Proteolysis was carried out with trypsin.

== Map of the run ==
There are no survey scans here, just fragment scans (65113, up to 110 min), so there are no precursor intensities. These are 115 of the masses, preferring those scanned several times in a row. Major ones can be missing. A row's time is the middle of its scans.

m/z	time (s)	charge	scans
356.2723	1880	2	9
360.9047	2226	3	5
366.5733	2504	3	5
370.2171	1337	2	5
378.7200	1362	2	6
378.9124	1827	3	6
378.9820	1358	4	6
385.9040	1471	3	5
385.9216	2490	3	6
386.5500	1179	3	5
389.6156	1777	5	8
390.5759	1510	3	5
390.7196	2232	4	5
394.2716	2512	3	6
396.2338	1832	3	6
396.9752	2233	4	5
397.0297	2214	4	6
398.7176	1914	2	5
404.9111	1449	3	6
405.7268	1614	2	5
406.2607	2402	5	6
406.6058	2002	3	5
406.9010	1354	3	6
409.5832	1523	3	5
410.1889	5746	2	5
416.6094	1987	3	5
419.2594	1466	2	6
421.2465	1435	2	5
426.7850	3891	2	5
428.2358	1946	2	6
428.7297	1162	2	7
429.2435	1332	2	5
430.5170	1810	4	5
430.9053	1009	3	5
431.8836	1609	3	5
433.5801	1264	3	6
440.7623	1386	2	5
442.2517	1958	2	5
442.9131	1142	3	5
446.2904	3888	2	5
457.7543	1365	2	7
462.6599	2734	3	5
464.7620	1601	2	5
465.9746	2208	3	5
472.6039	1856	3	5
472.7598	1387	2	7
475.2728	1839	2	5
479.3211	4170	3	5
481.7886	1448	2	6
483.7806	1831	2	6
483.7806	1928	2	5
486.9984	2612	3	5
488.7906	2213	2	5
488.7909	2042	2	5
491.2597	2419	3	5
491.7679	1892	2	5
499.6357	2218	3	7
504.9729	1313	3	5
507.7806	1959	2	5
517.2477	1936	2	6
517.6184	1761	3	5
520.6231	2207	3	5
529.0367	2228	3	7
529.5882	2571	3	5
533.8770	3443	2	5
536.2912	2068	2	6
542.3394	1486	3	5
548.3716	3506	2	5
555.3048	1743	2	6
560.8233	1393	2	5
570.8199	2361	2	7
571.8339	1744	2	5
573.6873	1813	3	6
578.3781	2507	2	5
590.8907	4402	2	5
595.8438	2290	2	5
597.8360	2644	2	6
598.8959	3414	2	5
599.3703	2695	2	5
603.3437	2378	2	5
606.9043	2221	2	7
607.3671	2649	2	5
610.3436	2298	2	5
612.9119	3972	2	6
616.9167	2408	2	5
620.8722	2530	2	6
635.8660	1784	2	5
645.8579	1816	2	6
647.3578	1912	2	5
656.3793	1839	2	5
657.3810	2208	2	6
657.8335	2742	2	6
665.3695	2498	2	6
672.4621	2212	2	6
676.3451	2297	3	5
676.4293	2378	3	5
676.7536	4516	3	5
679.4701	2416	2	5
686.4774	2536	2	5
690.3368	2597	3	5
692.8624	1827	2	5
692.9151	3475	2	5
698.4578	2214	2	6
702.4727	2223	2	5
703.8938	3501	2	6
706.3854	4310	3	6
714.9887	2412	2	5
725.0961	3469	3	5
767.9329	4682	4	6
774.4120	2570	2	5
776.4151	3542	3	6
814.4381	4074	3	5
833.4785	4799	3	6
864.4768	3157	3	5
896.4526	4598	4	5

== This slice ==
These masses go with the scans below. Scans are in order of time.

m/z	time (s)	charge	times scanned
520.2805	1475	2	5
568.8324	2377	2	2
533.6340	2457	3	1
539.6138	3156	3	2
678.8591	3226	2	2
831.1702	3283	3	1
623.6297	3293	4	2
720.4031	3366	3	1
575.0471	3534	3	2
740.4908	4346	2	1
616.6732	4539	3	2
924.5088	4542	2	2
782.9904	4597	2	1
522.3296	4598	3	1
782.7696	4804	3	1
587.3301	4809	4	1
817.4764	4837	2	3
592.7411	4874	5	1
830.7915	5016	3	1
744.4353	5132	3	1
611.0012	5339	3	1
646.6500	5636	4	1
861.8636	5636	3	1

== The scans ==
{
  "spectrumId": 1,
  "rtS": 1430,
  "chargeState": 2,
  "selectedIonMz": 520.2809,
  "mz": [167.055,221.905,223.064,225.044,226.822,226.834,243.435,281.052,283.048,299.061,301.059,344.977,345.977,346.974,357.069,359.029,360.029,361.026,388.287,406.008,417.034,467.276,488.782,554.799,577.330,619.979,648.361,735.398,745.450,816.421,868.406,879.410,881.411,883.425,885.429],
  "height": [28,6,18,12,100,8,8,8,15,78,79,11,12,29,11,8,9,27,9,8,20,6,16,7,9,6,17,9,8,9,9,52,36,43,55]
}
Possible peptides: none found

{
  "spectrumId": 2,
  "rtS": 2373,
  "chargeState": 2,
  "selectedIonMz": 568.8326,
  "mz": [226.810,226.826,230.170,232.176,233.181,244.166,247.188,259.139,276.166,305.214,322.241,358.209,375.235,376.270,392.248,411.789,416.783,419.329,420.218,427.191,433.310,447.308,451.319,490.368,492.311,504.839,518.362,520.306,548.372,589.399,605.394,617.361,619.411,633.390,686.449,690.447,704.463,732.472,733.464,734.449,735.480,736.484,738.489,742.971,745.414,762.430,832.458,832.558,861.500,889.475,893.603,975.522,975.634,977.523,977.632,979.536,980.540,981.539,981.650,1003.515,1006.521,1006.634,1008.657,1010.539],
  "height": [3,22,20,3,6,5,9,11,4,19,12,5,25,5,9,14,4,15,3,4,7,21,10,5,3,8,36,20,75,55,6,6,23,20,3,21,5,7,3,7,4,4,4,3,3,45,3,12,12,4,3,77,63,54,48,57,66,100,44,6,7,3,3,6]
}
Possible peptides:
#1 (+304.21)-SQLEVTR [0.90]
Interpreted peaks: 259.139 (y2-NH3) | 276.166 (y2) | 305.214 (intact tag) | 358.209 (y3-NH3) | 375.235 (y3) | 392.248 (b1) | 492.311 (a2) | 520.306 (b2) | 605.394 (a3) | 617.361 (y5) | 633.390 (b3) | 745.414 (y6) | 762.430 (b4) | 861.500 (b5)

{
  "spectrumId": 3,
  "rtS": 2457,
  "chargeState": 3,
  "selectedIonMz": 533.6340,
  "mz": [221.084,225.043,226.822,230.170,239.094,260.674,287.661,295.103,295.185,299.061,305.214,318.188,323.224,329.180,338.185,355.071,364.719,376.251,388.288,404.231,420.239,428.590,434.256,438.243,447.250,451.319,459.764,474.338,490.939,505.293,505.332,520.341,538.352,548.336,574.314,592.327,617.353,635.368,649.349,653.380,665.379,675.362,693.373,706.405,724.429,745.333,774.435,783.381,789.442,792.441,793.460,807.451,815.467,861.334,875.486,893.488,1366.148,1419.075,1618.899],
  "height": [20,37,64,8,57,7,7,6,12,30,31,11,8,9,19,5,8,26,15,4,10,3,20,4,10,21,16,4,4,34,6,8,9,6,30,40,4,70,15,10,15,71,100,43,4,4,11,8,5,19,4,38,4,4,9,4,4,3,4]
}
Possible peptides: unknown

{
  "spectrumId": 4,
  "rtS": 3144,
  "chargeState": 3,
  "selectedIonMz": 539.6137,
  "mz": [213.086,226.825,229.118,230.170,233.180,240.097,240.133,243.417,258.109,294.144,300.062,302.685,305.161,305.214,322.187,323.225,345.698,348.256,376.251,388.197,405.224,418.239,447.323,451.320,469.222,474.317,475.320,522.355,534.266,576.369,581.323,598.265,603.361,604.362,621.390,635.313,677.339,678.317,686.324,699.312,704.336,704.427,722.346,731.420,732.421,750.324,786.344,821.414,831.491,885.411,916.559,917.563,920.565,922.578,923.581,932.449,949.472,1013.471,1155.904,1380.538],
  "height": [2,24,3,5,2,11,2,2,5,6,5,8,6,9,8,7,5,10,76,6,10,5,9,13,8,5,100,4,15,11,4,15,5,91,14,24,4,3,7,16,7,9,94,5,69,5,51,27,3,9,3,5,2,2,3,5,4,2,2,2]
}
Possible peptides:
#1 (+304.21)-AVEQVSTEM(+15.99)FR [0.99]
Interpreted peaks: 229.118 (internal-VE) | 240.097 (internal-EQ-H2O) | 258.109 (internal-EQ) | 305.161 (y2-NH3) | 305.214 (intact tag) | 322.187 (y2) | 348.256 (a1) | 376.251 (b1) | 405.224 (y3-CH4SO) | 447.323 (a2) | 469.222 (y3) | 475.320 (b2) | 534.266 (y4-CH4SO) | 576.369 (a3) | 598.265 (y4) | 604.362 (b3) | 635.313 (y5-CH4SO) | 699.312 (y5) | 704.427 (a4) | 722.346 (y6-CH4SO) | 732.421 (b4) | 786.344 (y6) | 821.414 (y7-CH4SO) | 831.491 (b5) | 885.411 (y7) | 949.472 (y8-CH4SO) | 1013.471 (y8)

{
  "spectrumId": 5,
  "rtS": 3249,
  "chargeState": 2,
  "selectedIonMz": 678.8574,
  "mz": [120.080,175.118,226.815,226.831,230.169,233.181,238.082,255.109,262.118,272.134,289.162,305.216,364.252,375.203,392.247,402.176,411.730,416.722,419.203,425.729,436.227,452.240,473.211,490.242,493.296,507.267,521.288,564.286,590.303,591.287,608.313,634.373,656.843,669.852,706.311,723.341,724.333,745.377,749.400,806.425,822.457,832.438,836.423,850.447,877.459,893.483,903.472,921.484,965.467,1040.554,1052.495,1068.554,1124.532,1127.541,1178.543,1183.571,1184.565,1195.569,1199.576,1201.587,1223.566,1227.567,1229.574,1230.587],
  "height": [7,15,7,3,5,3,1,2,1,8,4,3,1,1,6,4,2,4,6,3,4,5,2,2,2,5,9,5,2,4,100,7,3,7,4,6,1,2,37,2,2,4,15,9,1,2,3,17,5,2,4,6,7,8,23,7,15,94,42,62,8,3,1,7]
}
Possible peptides:
#1 (+304.21)-SELDTAFNR [0.99]
Interpreted peaks: 120.080 (Imm-F) | 175.118 (y1) | 262.118 (internal-FN) | 272.134 (y2-NH3) | 289.162 (y2) | 305.216 (intact tag) | 364.252 (a1) | 392.247 (b1) | 419.203 (y3-NH3) | 436.227 (y3) | 490.242 (y4-NH3) | 493.296 (a2) | 507.267 (y4) | 521.288 (b2) | 590.303 (y5-H2O) | 591.287 (y5-NH3) | 608.313 (y5) | 634.373 (b3) | 669.852 (prec-H2O++) | 706.311 (y6-NH3) | 723.341 (y6) | 749.400 (b4) | 822.457 (a5) | 832.438 (b5-H2O) | 836.423 (y7) | 850.447 (b5) | 893.483 (a6) | 903.472 (b6-H2O) | 921.484 (b6) | 965.467 (y8) | 1040.554 (a7) | 1068.554 (b7)

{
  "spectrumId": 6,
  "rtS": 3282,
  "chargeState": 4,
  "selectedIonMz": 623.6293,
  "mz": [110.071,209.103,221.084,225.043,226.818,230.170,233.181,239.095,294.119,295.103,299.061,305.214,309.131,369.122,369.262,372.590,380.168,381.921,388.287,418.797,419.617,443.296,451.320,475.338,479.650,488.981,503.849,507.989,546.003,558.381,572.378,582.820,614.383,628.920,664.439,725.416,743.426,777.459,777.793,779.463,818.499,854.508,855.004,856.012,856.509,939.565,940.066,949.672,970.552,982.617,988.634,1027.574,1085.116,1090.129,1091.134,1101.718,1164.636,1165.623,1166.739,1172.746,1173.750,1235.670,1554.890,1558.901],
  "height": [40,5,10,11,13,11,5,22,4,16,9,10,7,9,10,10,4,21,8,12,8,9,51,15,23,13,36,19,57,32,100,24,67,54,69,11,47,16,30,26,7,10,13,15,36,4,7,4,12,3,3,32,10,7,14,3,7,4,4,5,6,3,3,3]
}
Possible peptides:
#1 (+304.21)-K(+304.21)VIGHLAHGNLEYK(+304.21) [0.99]
Interpreted peaks: 110.071 (Imm-H) | 209.103 (internal-AH) | 305.214 (intact tag) | 309.131 (internal-HGN) | 369.262 (b1++) | 380.168 (internal-AHGN) | 381.921 (b5+++) | 418.797 (b2++) | 419.617 (b6+++) | 443.296 (b7+++) | 451.320 (y1) | 475.338 (b3++) | 488.981 (b8+++) | 503.849 (b4++) | 507.989 (b9+++) | 546.003 (b10+++) | 572.378 (b5++) | 582.820 (y7++) | 614.383 (y2) | 628.920 (b6++) | 664.439 (b7++) | 725.416 (y3-H2O) | 743.426 (y3) | 818.499 (b10++) | 856.509 (y4) | 939.565 (b12++) | 940.066 (b12++ iso1) | 949.672 (b3) | 970.552 (y5) | 1027.574 (y6) | 1164.636 (y7) | 1235.670 (y8)

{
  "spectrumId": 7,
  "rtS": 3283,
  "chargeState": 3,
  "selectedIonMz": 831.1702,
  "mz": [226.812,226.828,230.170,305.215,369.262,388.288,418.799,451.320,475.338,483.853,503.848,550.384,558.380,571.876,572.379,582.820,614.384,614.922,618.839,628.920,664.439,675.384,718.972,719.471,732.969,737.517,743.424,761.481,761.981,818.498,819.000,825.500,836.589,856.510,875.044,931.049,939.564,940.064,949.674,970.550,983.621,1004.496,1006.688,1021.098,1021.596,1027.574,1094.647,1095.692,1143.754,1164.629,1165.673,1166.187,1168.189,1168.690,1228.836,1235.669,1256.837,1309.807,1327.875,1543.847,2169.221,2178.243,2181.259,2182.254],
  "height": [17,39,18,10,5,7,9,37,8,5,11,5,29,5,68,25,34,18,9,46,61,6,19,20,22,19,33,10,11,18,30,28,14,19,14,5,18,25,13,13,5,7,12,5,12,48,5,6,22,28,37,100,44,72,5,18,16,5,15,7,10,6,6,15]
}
The same neutral mass as scan 6, at another charge and at about the same time. Shared peaks include scan 6's y2, y3, y4, y5, y6, y7, y7++ and y8.
Possible peptides:
#1 (+304.21)-K(+304.21)VIGHLAHGNLEYK(+304.21) [0.99]
Interpreted peaks: 305.215 (intact tag) | 369.262 (b1++) | 418.799 (b2++) | 451.320 (y1) | 475.338 (b3++) | 503.848 (b4++) | 572.379 (b5++) | 582.820 (y7++) | 614.384 (y2) | 628.920 (b6++) | 664.439 (b7++) | 732.969 (b8++) | 737.517 (b1) | 743.424 (y3) | 761.481 (b9++) | 761.981 (b9++ iso1) | 818.498 (b10++) | 819.000 (b10++ iso1) | 825.500 (prec-NH3+++) | 836.589 (b2) | 856.510 (y4) | 875.044 (b11++) | 931.049 (b12-NH3++) | 939.564 (b12++) | 940.064 (b12++ iso1) | 949.674 (b3) | 970.550 (y5) | 1006.688 (b4) | 1021.098 (b13++) | 1021.596 (b13++ iso1) | 1027.574 (y6) | 1143.754 (b5) | 1164.629 (y7) | 1228.836 (a6) | 1235.669 (y8) | 1256.837 (b6) | 1327.875 (b7)

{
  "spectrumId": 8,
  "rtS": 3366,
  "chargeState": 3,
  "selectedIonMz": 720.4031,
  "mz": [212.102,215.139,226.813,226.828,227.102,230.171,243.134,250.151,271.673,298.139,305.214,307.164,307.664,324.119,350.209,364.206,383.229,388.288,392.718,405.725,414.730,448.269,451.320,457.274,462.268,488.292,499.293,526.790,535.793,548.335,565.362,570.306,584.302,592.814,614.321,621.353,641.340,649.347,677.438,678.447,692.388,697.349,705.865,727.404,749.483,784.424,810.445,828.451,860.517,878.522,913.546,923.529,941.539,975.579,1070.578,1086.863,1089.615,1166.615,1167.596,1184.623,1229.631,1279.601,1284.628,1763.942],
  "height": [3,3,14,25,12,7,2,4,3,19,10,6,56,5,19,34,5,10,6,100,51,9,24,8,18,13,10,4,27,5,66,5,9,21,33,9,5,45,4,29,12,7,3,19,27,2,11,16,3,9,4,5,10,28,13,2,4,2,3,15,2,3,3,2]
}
Possible peptides:
#1 (+304.21)-GHDITIENPEAINK(+304.21) [0.99]
Interpreted peaks: 212.102 (internal-NP) | 215.139 (internal-IT) | 227.102 (internal-PE) | 243.134 (internal-IE) | 250.151 (b2++) | 298.139 (internal-PEA) | 305.214 (intact tag) | 307.664 (b3++) | 364.206 (b4++) | 405.725 (b5-H2O++) | 414.730 (b5++) | 451.320 (y1) | 462.268 (b6-H2O++) | 488.292 (y6++) | 499.293 (b2) | 526.790 (b7-H2O++) | 535.793 (b7++) | 548.335 (y2-NH3) | 565.362 (y2) | 584.302 (b8-NH3++) | 592.814 (b8++) | 614.321 (b3) | 641.340 (b9++) | 678.447 (y3) | 697.349 (b10-NH3++) | 705.865 (b10++) | 727.404 (b4) | 749.483 (y4) | 810.445 (b5-H2O) | 828.451 (b5) | 860.517 (y5-H2O) | 878.522 (y5) | 913.546 (a6) | 923.529 (b6-H2O) | 941.539 (b6) | 975.579 (y6) | 1070.578 (b7) | 1089.615 (y7) | 1166.615 (b8-H2O) | 1167.596 (b8-NH3) | 1184.623 (b8)

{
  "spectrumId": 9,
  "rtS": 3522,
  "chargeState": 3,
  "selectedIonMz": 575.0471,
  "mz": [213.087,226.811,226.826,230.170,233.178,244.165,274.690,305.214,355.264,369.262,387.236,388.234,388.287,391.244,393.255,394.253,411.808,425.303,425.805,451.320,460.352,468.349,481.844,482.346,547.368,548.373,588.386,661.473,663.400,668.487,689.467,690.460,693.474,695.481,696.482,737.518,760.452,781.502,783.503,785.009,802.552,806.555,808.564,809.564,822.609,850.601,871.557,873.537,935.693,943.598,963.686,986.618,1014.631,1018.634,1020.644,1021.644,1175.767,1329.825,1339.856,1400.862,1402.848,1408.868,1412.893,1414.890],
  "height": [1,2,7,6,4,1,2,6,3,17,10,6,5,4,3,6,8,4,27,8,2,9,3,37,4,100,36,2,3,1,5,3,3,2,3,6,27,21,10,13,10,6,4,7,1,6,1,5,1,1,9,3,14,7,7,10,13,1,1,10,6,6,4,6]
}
Possible peptides:
#1 (+304.21)-K(+304.21)ILPDPK(+304.21) [0.99]
Interpreted peaks: 213.087 (internal-PD) | 274.690 (y2++) | 305.214 (intact tag) | 369.262 (b1++) | 425.805 (b2++) | 451.320 (y1) | 482.346 (b3++) | 548.373 (y2) | 588.386 (b5++) | 663.400 (y3) | 737.518 (b1) | 760.452 (y4) | 822.609 (a2) | 850.601 (b2) | 873.537 (y5) | 935.693 (a3) | 963.686 (b3) | 986.618 (y6) | 1175.767 (b5)

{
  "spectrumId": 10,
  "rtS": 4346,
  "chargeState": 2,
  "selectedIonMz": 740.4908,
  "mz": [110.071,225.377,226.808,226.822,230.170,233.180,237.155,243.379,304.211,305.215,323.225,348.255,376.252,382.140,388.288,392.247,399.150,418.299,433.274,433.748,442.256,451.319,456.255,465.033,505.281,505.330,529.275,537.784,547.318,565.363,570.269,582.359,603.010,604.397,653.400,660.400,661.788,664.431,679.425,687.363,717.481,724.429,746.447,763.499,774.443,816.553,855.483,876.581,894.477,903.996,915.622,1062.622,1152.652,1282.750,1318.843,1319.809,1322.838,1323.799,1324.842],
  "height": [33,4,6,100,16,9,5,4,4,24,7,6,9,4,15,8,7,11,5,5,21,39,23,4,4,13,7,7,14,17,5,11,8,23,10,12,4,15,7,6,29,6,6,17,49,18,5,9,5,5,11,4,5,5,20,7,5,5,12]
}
Possible peptides:
#1 (+304.21)-SLVIVVNK(+304.21) [0.99]
Interpreted peaks: 305.215 (intact tag) | 392.247 (b1) | 451.319 (y1) | 505.330 (b2) | 565.363 (y2) | 604.397 (b3) | 664.431 (y3) | 717.481 (b4) | 763.499 (y4) | 816.553 (b5) | 876.581 (y5) | 915.622 (b6)

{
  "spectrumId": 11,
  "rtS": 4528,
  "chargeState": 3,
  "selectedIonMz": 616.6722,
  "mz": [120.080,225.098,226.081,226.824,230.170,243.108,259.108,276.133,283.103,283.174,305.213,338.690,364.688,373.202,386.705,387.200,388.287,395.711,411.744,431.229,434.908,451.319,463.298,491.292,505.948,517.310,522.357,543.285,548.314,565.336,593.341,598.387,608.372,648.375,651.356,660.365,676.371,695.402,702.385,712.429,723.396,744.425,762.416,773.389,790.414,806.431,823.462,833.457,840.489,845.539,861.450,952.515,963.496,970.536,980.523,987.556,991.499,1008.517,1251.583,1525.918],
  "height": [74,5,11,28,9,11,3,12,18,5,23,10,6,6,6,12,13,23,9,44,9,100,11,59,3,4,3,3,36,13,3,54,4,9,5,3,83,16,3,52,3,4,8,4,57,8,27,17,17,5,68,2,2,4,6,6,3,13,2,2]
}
Possible peptides:
#1 (+304.21)-WGQNAFQNFK(+304.21) [0.99]
Interpreted peaks: 120.080 (Imm-F) | 243.108 (internal-QN) | 276.133 (internal-FQ) | 305.213 (intact tag) | 451.319 (y1) | 463.298 (a1) | 491.292 (b1) | 548.314 (b2) | 598.387 (y2) | 648.375 (a3) | 676.371 (b3) | 695.402 (y3-NH3) | 712.429 (y3) | 762.416 (a4) | 773.389 (b4-NH3) | 790.414 (b4) | 823.462 (y4-NH3) | 833.457 (a5) | 840.489 (y4) | 861.450 (b5) | 970.536 (y5-NH3) | 980.523 (a6) | 987.556 (y5) | 991.499 (b6-NH3) | 1008.517 (b6)

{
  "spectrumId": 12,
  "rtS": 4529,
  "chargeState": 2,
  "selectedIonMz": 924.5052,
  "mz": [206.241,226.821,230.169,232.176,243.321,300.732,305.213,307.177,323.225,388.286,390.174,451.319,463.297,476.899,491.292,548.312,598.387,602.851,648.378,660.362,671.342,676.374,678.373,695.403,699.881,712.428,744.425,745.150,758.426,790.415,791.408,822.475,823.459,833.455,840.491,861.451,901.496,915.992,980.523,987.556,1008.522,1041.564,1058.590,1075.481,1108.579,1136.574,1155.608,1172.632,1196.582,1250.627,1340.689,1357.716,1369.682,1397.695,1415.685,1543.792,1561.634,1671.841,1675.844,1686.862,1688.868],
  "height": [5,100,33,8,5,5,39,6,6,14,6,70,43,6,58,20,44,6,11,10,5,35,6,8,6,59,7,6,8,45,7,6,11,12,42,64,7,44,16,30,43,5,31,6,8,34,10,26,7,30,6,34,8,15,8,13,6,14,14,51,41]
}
Same neutral mass as scan 11, at another charge and at about the same time. Recurring here: that scan's b4, b5, b6, y1, y2, y3, y4 and y5.
Possible peptides:
#1 (+304.21)-WGQNAFQNFK(+304.21) [0.99]
Interpreted peaks: 305.213 (intact tag) | 390.174 (internal-FQN) | 451.319 (y1) | 463.297 (a1) | 491.292 (b1) | 548.312 (b2) | 598.387 (y2) | 648.378 (a3) | 676.374 (b3) | 695.403 (y3-NH3) | 712.428 (y3) | 790.415 (b4) | 822.475 (y4-H2O) | 823.459 (y4-NH3) | 833.455 (a5) | 840.491 (y4) | 861.451 (b5) | 915.992 (prec-NH3++) | 980.523 (a6) | 987.556 (y5) | 1008.522 (b6) | 1041.564 (y6-NH3) | 1058.590 (y6) | 1108.579 (a7) | 1136.574 (b7) | 1155.608 (y7-NH3) | 1172.632 (y7) | 1250.627 (b8) | 1340.689 (y9-NH3) | 1357.716 (y9) | 1397.695 (b9)

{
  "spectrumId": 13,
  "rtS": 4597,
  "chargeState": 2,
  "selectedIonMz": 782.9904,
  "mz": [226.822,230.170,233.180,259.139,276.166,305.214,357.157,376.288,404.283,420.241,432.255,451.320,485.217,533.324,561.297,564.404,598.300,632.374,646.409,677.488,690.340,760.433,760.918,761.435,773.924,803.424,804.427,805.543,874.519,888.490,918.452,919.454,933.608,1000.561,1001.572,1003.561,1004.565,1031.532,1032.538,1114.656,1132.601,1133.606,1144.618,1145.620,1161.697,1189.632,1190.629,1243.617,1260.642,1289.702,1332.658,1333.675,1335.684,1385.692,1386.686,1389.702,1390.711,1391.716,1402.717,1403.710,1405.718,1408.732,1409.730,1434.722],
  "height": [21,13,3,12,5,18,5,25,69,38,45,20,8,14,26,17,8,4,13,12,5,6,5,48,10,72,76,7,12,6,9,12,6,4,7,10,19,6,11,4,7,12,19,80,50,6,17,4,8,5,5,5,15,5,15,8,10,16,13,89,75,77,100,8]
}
Possible peptides:
#1 (+304.21)-VPMQQLLK(+304.21) [0.99]
Interpreted peaks: 305.214 (intact tag) | 376.288 (a1) | 404.283 (b1) | 451.320 (y1) | 564.404 (y2) | 632.374 (b3) | 677.488 (y3) | 760.433 (b4) | 805.543 (y4) | 888.490 (b5) | 933.608 (y5) | 1001.572 (b6) | 1114.656 (b7) | 1161.697 (y7)
Further peaks fit a co-eluting peptide: (+304.21)-DLLDLEEGVTR (2+, m/z 782.43): 276.166 (y2) | 432.255 (y4) | 533.324 (b2) | 561.297 (y5) | 646.409 (b3) | 690.340 (y6) | 761.435 (b4) | 803.424 (y7) | 874.519 (b5) | 918.452 (y8) | 1003.561 (b6) | 1031.532 (y9) | 1132.601 (b7) | 1144.618 (y10) | 1189.632 (b8)

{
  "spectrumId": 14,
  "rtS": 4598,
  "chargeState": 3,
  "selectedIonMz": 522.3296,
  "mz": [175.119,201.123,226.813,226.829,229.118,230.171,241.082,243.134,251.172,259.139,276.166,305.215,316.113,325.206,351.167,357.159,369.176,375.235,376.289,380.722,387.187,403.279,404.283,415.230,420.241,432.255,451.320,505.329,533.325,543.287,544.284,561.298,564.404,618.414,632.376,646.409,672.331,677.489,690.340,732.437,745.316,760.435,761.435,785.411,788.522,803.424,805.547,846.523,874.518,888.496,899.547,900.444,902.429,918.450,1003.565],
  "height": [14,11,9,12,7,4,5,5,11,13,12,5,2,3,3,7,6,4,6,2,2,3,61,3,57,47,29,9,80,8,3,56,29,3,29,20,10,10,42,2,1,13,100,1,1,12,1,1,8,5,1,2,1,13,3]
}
The same neutral mass as scan 13, at another charge and at about the same time. Recurring here: that scan's b1, b3, b4, b5, y1, y2, y3 and y4.
Possible peptides:
#1 (+304.21)-VPMQQLLK(+304.21) [0.99]
Interpreted peaks: 305.215 (intact tag) | 357.159 (internal-PMQ) | 376.289 (a1) | 403.279 (y4++) | 404.283 (b1) | 451.320 (y1) | 564.404 (y2) | 632.376 (b3) | 677.489 (y3) | 732.437 (a4) | 760.435 (b4) | 788.522 (y4-NH3) | 805.547 (y4) | 888.496 (b5)
Further peaks fit a co-eluting peptide: (+304.21)-DLLDLEEGVTR (3+, m/z 521.96): 175.119 (y1) | 276.166 (y2) | 375.235 (y3) | 432.255 (y4) | 533.325 (b2) | 561.298 (y5) | 646.409 (b3) | 690.340 (y6) | 761.435 (b4) | 803.424 (y7) | 874.518 (b5) | 918.450 (y8) | 1003.565 (b6)

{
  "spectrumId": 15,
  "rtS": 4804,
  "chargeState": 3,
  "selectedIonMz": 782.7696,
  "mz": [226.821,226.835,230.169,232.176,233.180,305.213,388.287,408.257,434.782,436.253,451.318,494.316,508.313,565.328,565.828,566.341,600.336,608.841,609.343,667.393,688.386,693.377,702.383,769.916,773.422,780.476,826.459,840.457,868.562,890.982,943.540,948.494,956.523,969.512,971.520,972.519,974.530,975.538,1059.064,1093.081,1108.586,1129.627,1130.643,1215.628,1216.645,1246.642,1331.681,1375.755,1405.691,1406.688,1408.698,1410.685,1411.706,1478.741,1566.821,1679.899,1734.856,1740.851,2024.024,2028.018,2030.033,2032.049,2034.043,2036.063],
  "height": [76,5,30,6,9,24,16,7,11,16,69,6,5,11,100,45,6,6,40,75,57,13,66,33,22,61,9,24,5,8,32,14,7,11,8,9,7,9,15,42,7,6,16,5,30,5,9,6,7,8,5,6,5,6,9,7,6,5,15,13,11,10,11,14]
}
Possible peptides:
#1 (+304.21)-MK(+304.21)FDSWYLTDK(+304.21) [0.99]
Interpreted peaks: 305.213 (intact tag) | 408.257 (a1) | 434.782 (b2++) | 436.253 (b1) | 451.318 (y1) | 508.313 (b3++) | 565.828 (b4++) | 566.341 (y2) | 600.336 (b5-H2O++) | 609.343 (b5++) | 667.393 (y3) | 693.377 (b6-H2O++) | 702.383 (b6++) | 780.476 (y4) | 840.457 (b8++) | 868.562 (b2) | 890.982 (b9++) | 943.540 (y5) | 948.494 (b10++) | 1129.627 (y6) | 1130.643 (b4) | 1216.645 (y7) | 1331.681 (y8) | 1478.741 (y9) | 1566.821 (b7) | 1679.899 (b8)

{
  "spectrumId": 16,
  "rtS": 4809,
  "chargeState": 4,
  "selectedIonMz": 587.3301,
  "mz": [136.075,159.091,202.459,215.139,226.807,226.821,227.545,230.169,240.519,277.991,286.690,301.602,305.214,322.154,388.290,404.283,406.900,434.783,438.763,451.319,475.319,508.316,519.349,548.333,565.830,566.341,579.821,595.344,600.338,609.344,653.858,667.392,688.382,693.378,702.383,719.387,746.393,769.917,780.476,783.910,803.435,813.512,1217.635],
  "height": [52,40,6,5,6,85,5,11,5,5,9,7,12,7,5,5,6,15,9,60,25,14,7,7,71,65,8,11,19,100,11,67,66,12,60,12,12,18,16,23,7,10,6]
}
The same neutral mass as scan 15, at another charge and at about the same time. Shared peaks include scan 15's b3++, b4++, b5++, b6++, y1, y2, y3 and y4.
Possible peptides:
#1 (+304.21)-MK(+304.21)FDSWYLTDK(+304.21) [0.99]
Interpreted peaks: 136.075 (Imm-Y) | 159.091 (Imm-W) | 215.139 (internal-LT) | 305.214 (intact tag) | 434.783 (b2++) | 451.319 (y1) | 508.316 (b3++) | 548.333 (y2-H2O) | 565.830 (b4++) | 566.341 (y2) | 600.338 (b5-H2O++) | 609.344 (b5++) | 667.392 (y3) | 693.378 (b6-H2O++) | 702.383 (b6++) | 780.476 (y4) | 783.910 (b7++)

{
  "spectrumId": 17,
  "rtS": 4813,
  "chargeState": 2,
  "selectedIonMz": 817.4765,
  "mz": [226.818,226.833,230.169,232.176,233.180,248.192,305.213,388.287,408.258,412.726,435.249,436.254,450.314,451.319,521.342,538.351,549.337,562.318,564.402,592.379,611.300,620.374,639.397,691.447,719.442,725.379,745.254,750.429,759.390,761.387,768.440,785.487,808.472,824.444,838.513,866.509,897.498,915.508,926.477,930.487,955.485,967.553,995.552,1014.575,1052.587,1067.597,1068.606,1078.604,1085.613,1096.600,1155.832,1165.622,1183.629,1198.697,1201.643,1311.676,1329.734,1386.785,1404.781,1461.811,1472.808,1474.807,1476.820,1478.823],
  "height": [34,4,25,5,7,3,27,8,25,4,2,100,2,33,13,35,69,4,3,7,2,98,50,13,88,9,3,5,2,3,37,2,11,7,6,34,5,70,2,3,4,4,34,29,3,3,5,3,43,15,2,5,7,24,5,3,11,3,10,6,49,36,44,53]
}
Possible peptides:
#1 (+304.21)-MIAVFETSK(+304.21) [0.99]
Interpreted peaks: 305.213 (intact tag) | 408.258 (a1) | 436.254 (b1) | 451.319 (y1) | 521.342 (a2) | 538.351 (y2) | 549.337 (b2) | 592.379 (a3) | 620.374 (b3) | 639.397 (y3) | 691.447 (a4) | 719.442 (b4) | 750.429 (y4-H2O) | 768.440 (y4) | 808.472 (prec-H2O++) | 838.513 (a5) | 866.509 (b5) | 897.498 (y5-H2O) | 915.508 (y5) | 967.553 (a6) | 995.552 (b6) | 1014.575 (y6) | 1067.597 (y7-H2O) | 1068.606 (a7) | 1085.613 (y7) | 1096.600 (b7) | 1165.622 (b8-H2O) | 1183.629 (b8) | 1198.697 (y8)

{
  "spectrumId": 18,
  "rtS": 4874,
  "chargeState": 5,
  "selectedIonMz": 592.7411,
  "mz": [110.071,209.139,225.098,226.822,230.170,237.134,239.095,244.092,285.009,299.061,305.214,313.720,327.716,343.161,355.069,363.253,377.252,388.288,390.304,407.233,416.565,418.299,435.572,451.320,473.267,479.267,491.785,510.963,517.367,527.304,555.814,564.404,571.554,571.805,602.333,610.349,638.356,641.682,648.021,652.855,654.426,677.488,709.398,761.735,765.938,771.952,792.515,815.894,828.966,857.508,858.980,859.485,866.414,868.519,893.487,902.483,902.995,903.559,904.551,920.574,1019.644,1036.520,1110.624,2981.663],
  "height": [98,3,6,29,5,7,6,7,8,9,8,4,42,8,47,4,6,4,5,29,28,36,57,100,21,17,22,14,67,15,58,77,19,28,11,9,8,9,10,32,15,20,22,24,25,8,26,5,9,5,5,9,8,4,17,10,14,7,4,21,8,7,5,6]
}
Possible peptides:
#1 (+304.21)-IVHVDNAGHGLLWSHVQDILK(+304.21) [0.99]
Interpreted peaks: 110.071 (Imm-H) | 209.139 (internal-VH-CO) | 225.098 (internal-SH) | 237.134 (internal-VH) | 244.092 (internal-QD) | 305.214 (intact tag) | 327.716 (b3++) | 343.161 (internal-VQD) | 377.252 (b4++) | 390.304 (a1) | 416.565 (b9+++) | 418.299 (b1) | 435.572 (b10+++) | 451.320 (y1) | 473.267 (b11+++) | 491.785 (b6++) | 510.963 (b12+++) | 517.367 (b2) | 527.304 (b7++) | 555.814 (b8++) | 564.404 (y2) | 652.855 (b10++) | 654.426 (b3) | 677.488 (y3) | 709.398 (b11++) | 761.735 (b18+++) | 765.938 (b12++) | 771.952 (y10++) | 792.515 (y4) | 858.980 (b13++) | 859.485 (b13++ iso1) | 868.519 (b5) | 893.487 (b14-H2O++) | 920.574 (y5) | 1019.644 (y6) | 1110.624 (b8)

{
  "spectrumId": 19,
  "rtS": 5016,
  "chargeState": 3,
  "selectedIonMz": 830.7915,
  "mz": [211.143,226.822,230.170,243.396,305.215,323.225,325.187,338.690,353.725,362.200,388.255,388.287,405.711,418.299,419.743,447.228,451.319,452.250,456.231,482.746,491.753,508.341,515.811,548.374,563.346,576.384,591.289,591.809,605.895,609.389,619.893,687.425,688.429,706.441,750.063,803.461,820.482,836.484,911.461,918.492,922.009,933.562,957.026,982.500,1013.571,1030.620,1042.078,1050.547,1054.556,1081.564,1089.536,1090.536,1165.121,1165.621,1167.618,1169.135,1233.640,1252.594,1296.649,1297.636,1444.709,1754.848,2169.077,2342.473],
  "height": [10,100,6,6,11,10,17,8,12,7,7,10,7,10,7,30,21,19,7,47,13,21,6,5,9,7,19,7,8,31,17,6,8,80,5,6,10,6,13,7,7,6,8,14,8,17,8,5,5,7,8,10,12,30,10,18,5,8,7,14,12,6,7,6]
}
Possible peptides:
#1 (+304.21)-K(+304.21)GPFSLYGVNIDTEWR [0.90]
Interpreted peaks: 305.215 (intact tag) | 563.346 (b5++) | 591.289 (y4) | 619.893 (b6++) | 836.484 (b10++) | 1089.536 (y9) | 1090.536 (y9 iso1) | 1252.594 (y10)

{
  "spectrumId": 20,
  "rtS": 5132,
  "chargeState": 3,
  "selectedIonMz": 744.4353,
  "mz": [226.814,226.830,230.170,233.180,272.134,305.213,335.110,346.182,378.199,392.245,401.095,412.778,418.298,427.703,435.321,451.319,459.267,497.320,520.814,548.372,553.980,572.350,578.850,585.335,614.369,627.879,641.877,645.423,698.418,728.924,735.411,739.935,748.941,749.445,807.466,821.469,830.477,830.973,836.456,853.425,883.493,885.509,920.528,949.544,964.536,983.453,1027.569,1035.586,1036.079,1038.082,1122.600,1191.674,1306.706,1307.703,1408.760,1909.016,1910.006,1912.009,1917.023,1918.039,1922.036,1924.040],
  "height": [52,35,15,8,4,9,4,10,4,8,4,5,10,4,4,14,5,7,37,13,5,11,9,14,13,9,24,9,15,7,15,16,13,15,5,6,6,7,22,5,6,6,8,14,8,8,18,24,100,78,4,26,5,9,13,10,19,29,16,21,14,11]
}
Possible peptides:
#1 (+304.21)-SK(+304.21)TDELITYLIGNR [0.99]
Interpreted peaks: 272.134 (y2-NH3) | 305.213 (intact tag) | 346.182 (y3) | 378.199 (internal-ITY) | 392.245 (b1) | 412.778 (b2++) | 459.267 (y4) | 520.814 (b4++) | 572.350 (y5) | 585.335 (b5++) | 641.877 (b6++) | 698.418 (b7++) | 735.411 (y6) | 739.935 (b8-H2O++) | 748.941 (b8++) | 749.445 (b8++ iso1) | 821.469 (b9-H2O++) | 830.477 (b9++) | 830.973 (b9++ iso1) | 836.456 (y7) | 920.528 (y13++) | 949.544 (y8) | 1191.674 (y10) | 1306.706 (y11)

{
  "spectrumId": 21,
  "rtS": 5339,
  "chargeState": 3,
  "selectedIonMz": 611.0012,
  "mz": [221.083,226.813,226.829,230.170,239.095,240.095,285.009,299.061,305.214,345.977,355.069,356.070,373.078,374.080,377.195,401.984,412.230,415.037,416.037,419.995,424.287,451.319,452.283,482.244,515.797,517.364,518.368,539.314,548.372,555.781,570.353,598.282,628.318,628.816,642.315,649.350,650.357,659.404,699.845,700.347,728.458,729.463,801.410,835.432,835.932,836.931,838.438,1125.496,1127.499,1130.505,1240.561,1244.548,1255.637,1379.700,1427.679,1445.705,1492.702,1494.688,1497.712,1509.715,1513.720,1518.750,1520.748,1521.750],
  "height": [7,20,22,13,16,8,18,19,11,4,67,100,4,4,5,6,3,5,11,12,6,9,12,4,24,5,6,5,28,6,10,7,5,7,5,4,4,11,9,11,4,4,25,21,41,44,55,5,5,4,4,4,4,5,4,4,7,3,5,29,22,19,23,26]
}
Possible peptides:
#1 (+304.21)-FSFDAIFEPK(+304.21) with a sodium ion in place of a proton (+21.982 Da) (unlocalised) [0.35]
Interpreted peaks: 305.214 (intact tag) | 424.287 (a1) | 451.319 (y1) | 452.283 (b1) | 515.797 (y6++) | 539.314 (b2) | 548.372 (y2) | 801.410 (b4) | 1379.700 (y9)

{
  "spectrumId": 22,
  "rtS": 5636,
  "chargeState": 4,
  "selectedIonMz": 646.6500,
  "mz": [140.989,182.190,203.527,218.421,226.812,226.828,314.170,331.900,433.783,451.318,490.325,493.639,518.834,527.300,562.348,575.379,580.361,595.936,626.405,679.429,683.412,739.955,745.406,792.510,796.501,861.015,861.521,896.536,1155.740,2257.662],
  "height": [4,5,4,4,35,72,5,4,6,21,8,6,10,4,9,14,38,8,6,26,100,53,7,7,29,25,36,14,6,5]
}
Possible peptides:
#1 (+304.21)-EK(+304.21)IGITDILEAIVEK(+304.21) [0.99]
Interpreted peaks: 314.170 (internal-LEA) | 433.783 (b2++) | 451.318 (y1) | 490.325 (b3++) | 518.834 (b4++) | 562.348 (y2-H2O) | 575.379 (b5++) | 580.361 (y2) | 679.429 (y3) | 683.412 (b7++) | 739.955 (b8++) | 792.510 (y4) | 796.501 (b9++) | 861.015 (b10++) | 861.521 (b10++ iso1) | 896.536 (b11++)

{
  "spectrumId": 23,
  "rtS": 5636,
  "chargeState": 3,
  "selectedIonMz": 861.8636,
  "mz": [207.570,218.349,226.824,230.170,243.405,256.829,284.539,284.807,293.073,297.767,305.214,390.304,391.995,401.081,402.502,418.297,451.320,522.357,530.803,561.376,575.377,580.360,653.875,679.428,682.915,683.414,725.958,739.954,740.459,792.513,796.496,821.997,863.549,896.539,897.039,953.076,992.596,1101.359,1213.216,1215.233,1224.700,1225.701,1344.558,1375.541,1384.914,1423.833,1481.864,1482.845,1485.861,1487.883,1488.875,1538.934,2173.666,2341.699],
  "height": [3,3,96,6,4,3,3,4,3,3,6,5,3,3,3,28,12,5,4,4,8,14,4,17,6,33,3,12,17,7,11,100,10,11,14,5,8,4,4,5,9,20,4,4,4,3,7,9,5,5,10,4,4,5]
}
Same neutral mass as scan 22, in a different charge state and at about the same time. Shared peaks include scan 22's b7++, b8++, b9++, b11++, y1, y2, y3 and y4.
Possible peptides:
#1 (+304.21)-EK(+304.21)IGITDILEAIVEK(+304.21) [0.99]
Interpreted peaks: 305.214 (intact tag) | 451.320 (y1) | 575.377 (b5++) | 580.360 (y2) | 679.428 (y3) | 683.414 (b7++) | 739.954 (b8++) | 740.459 (b8++ iso1) | 792.513 (y4) | 796.496 (b9++) | 863.549 (y5) | 896.539 (b11++) | 897.039 (b11++ iso1) | 953.076 (b12++) | 992.596 (y6)

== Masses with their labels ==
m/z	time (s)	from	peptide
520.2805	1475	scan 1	unlabelled
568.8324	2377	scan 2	(+304.21)-SQLEVTR
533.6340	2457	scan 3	unlabelled
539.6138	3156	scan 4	(+304.21)-AVEQVSTEM(+15.99)FR
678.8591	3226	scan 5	(+304.21)-SELDTAFNR
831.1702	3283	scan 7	(+304.21)-K(+304.21)VIGHLAHGNLEYK(+304.21)
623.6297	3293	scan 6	(+304.21)-K(+304.21)VIGHLAHGNLEYK(+304.21)
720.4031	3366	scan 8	(+304.21)-GHDITIENPEAINK(+304.21)
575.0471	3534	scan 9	(+304.21)-K(+304.21)ILPDPK(+304.21)
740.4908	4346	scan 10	(+304.21)-SLVIVVNK(+304.21)
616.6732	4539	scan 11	(+304.21)-WGQNAFQNFK(+304.21)
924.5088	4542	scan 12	(+304.21)-WGQNAFQNFK(+304.21)
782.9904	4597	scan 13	(+304.21)-VPMQQLLK(+304.21)
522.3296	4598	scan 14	(+304.21)-VPMQQLLK(+304.21)
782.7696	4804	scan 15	(+304.21)-MK(+304.21)FDSWYLTDK(+304.21)
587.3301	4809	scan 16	(+304.21)-MK(+304.21)FDSWYLTDK(+304.21)
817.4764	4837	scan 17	(+304.21)-MIAVFETSK(+304.21)
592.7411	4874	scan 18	(+304.21)-IVHVDNAGHGLLWSHVQDILK(+304.21)
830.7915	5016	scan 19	(+304.21)-K(+304.21)GPFSLYGVNIDTEWR
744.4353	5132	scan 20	(+304.21)-SK(+304.21)TDELITYLIGNR
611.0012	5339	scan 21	(+304.21)-FSFDAIFEPK(+304.21) and a sodium ion in place of a proton (+21.982 Da), position not fixed by the fragments (only a guess)
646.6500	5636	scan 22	(+304.21)-EK(+304.21)IGITDILEAIVEK(+304.21)
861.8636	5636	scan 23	(+304.21)-EK(+304.21)IGITDILEAIVEK(+304.21)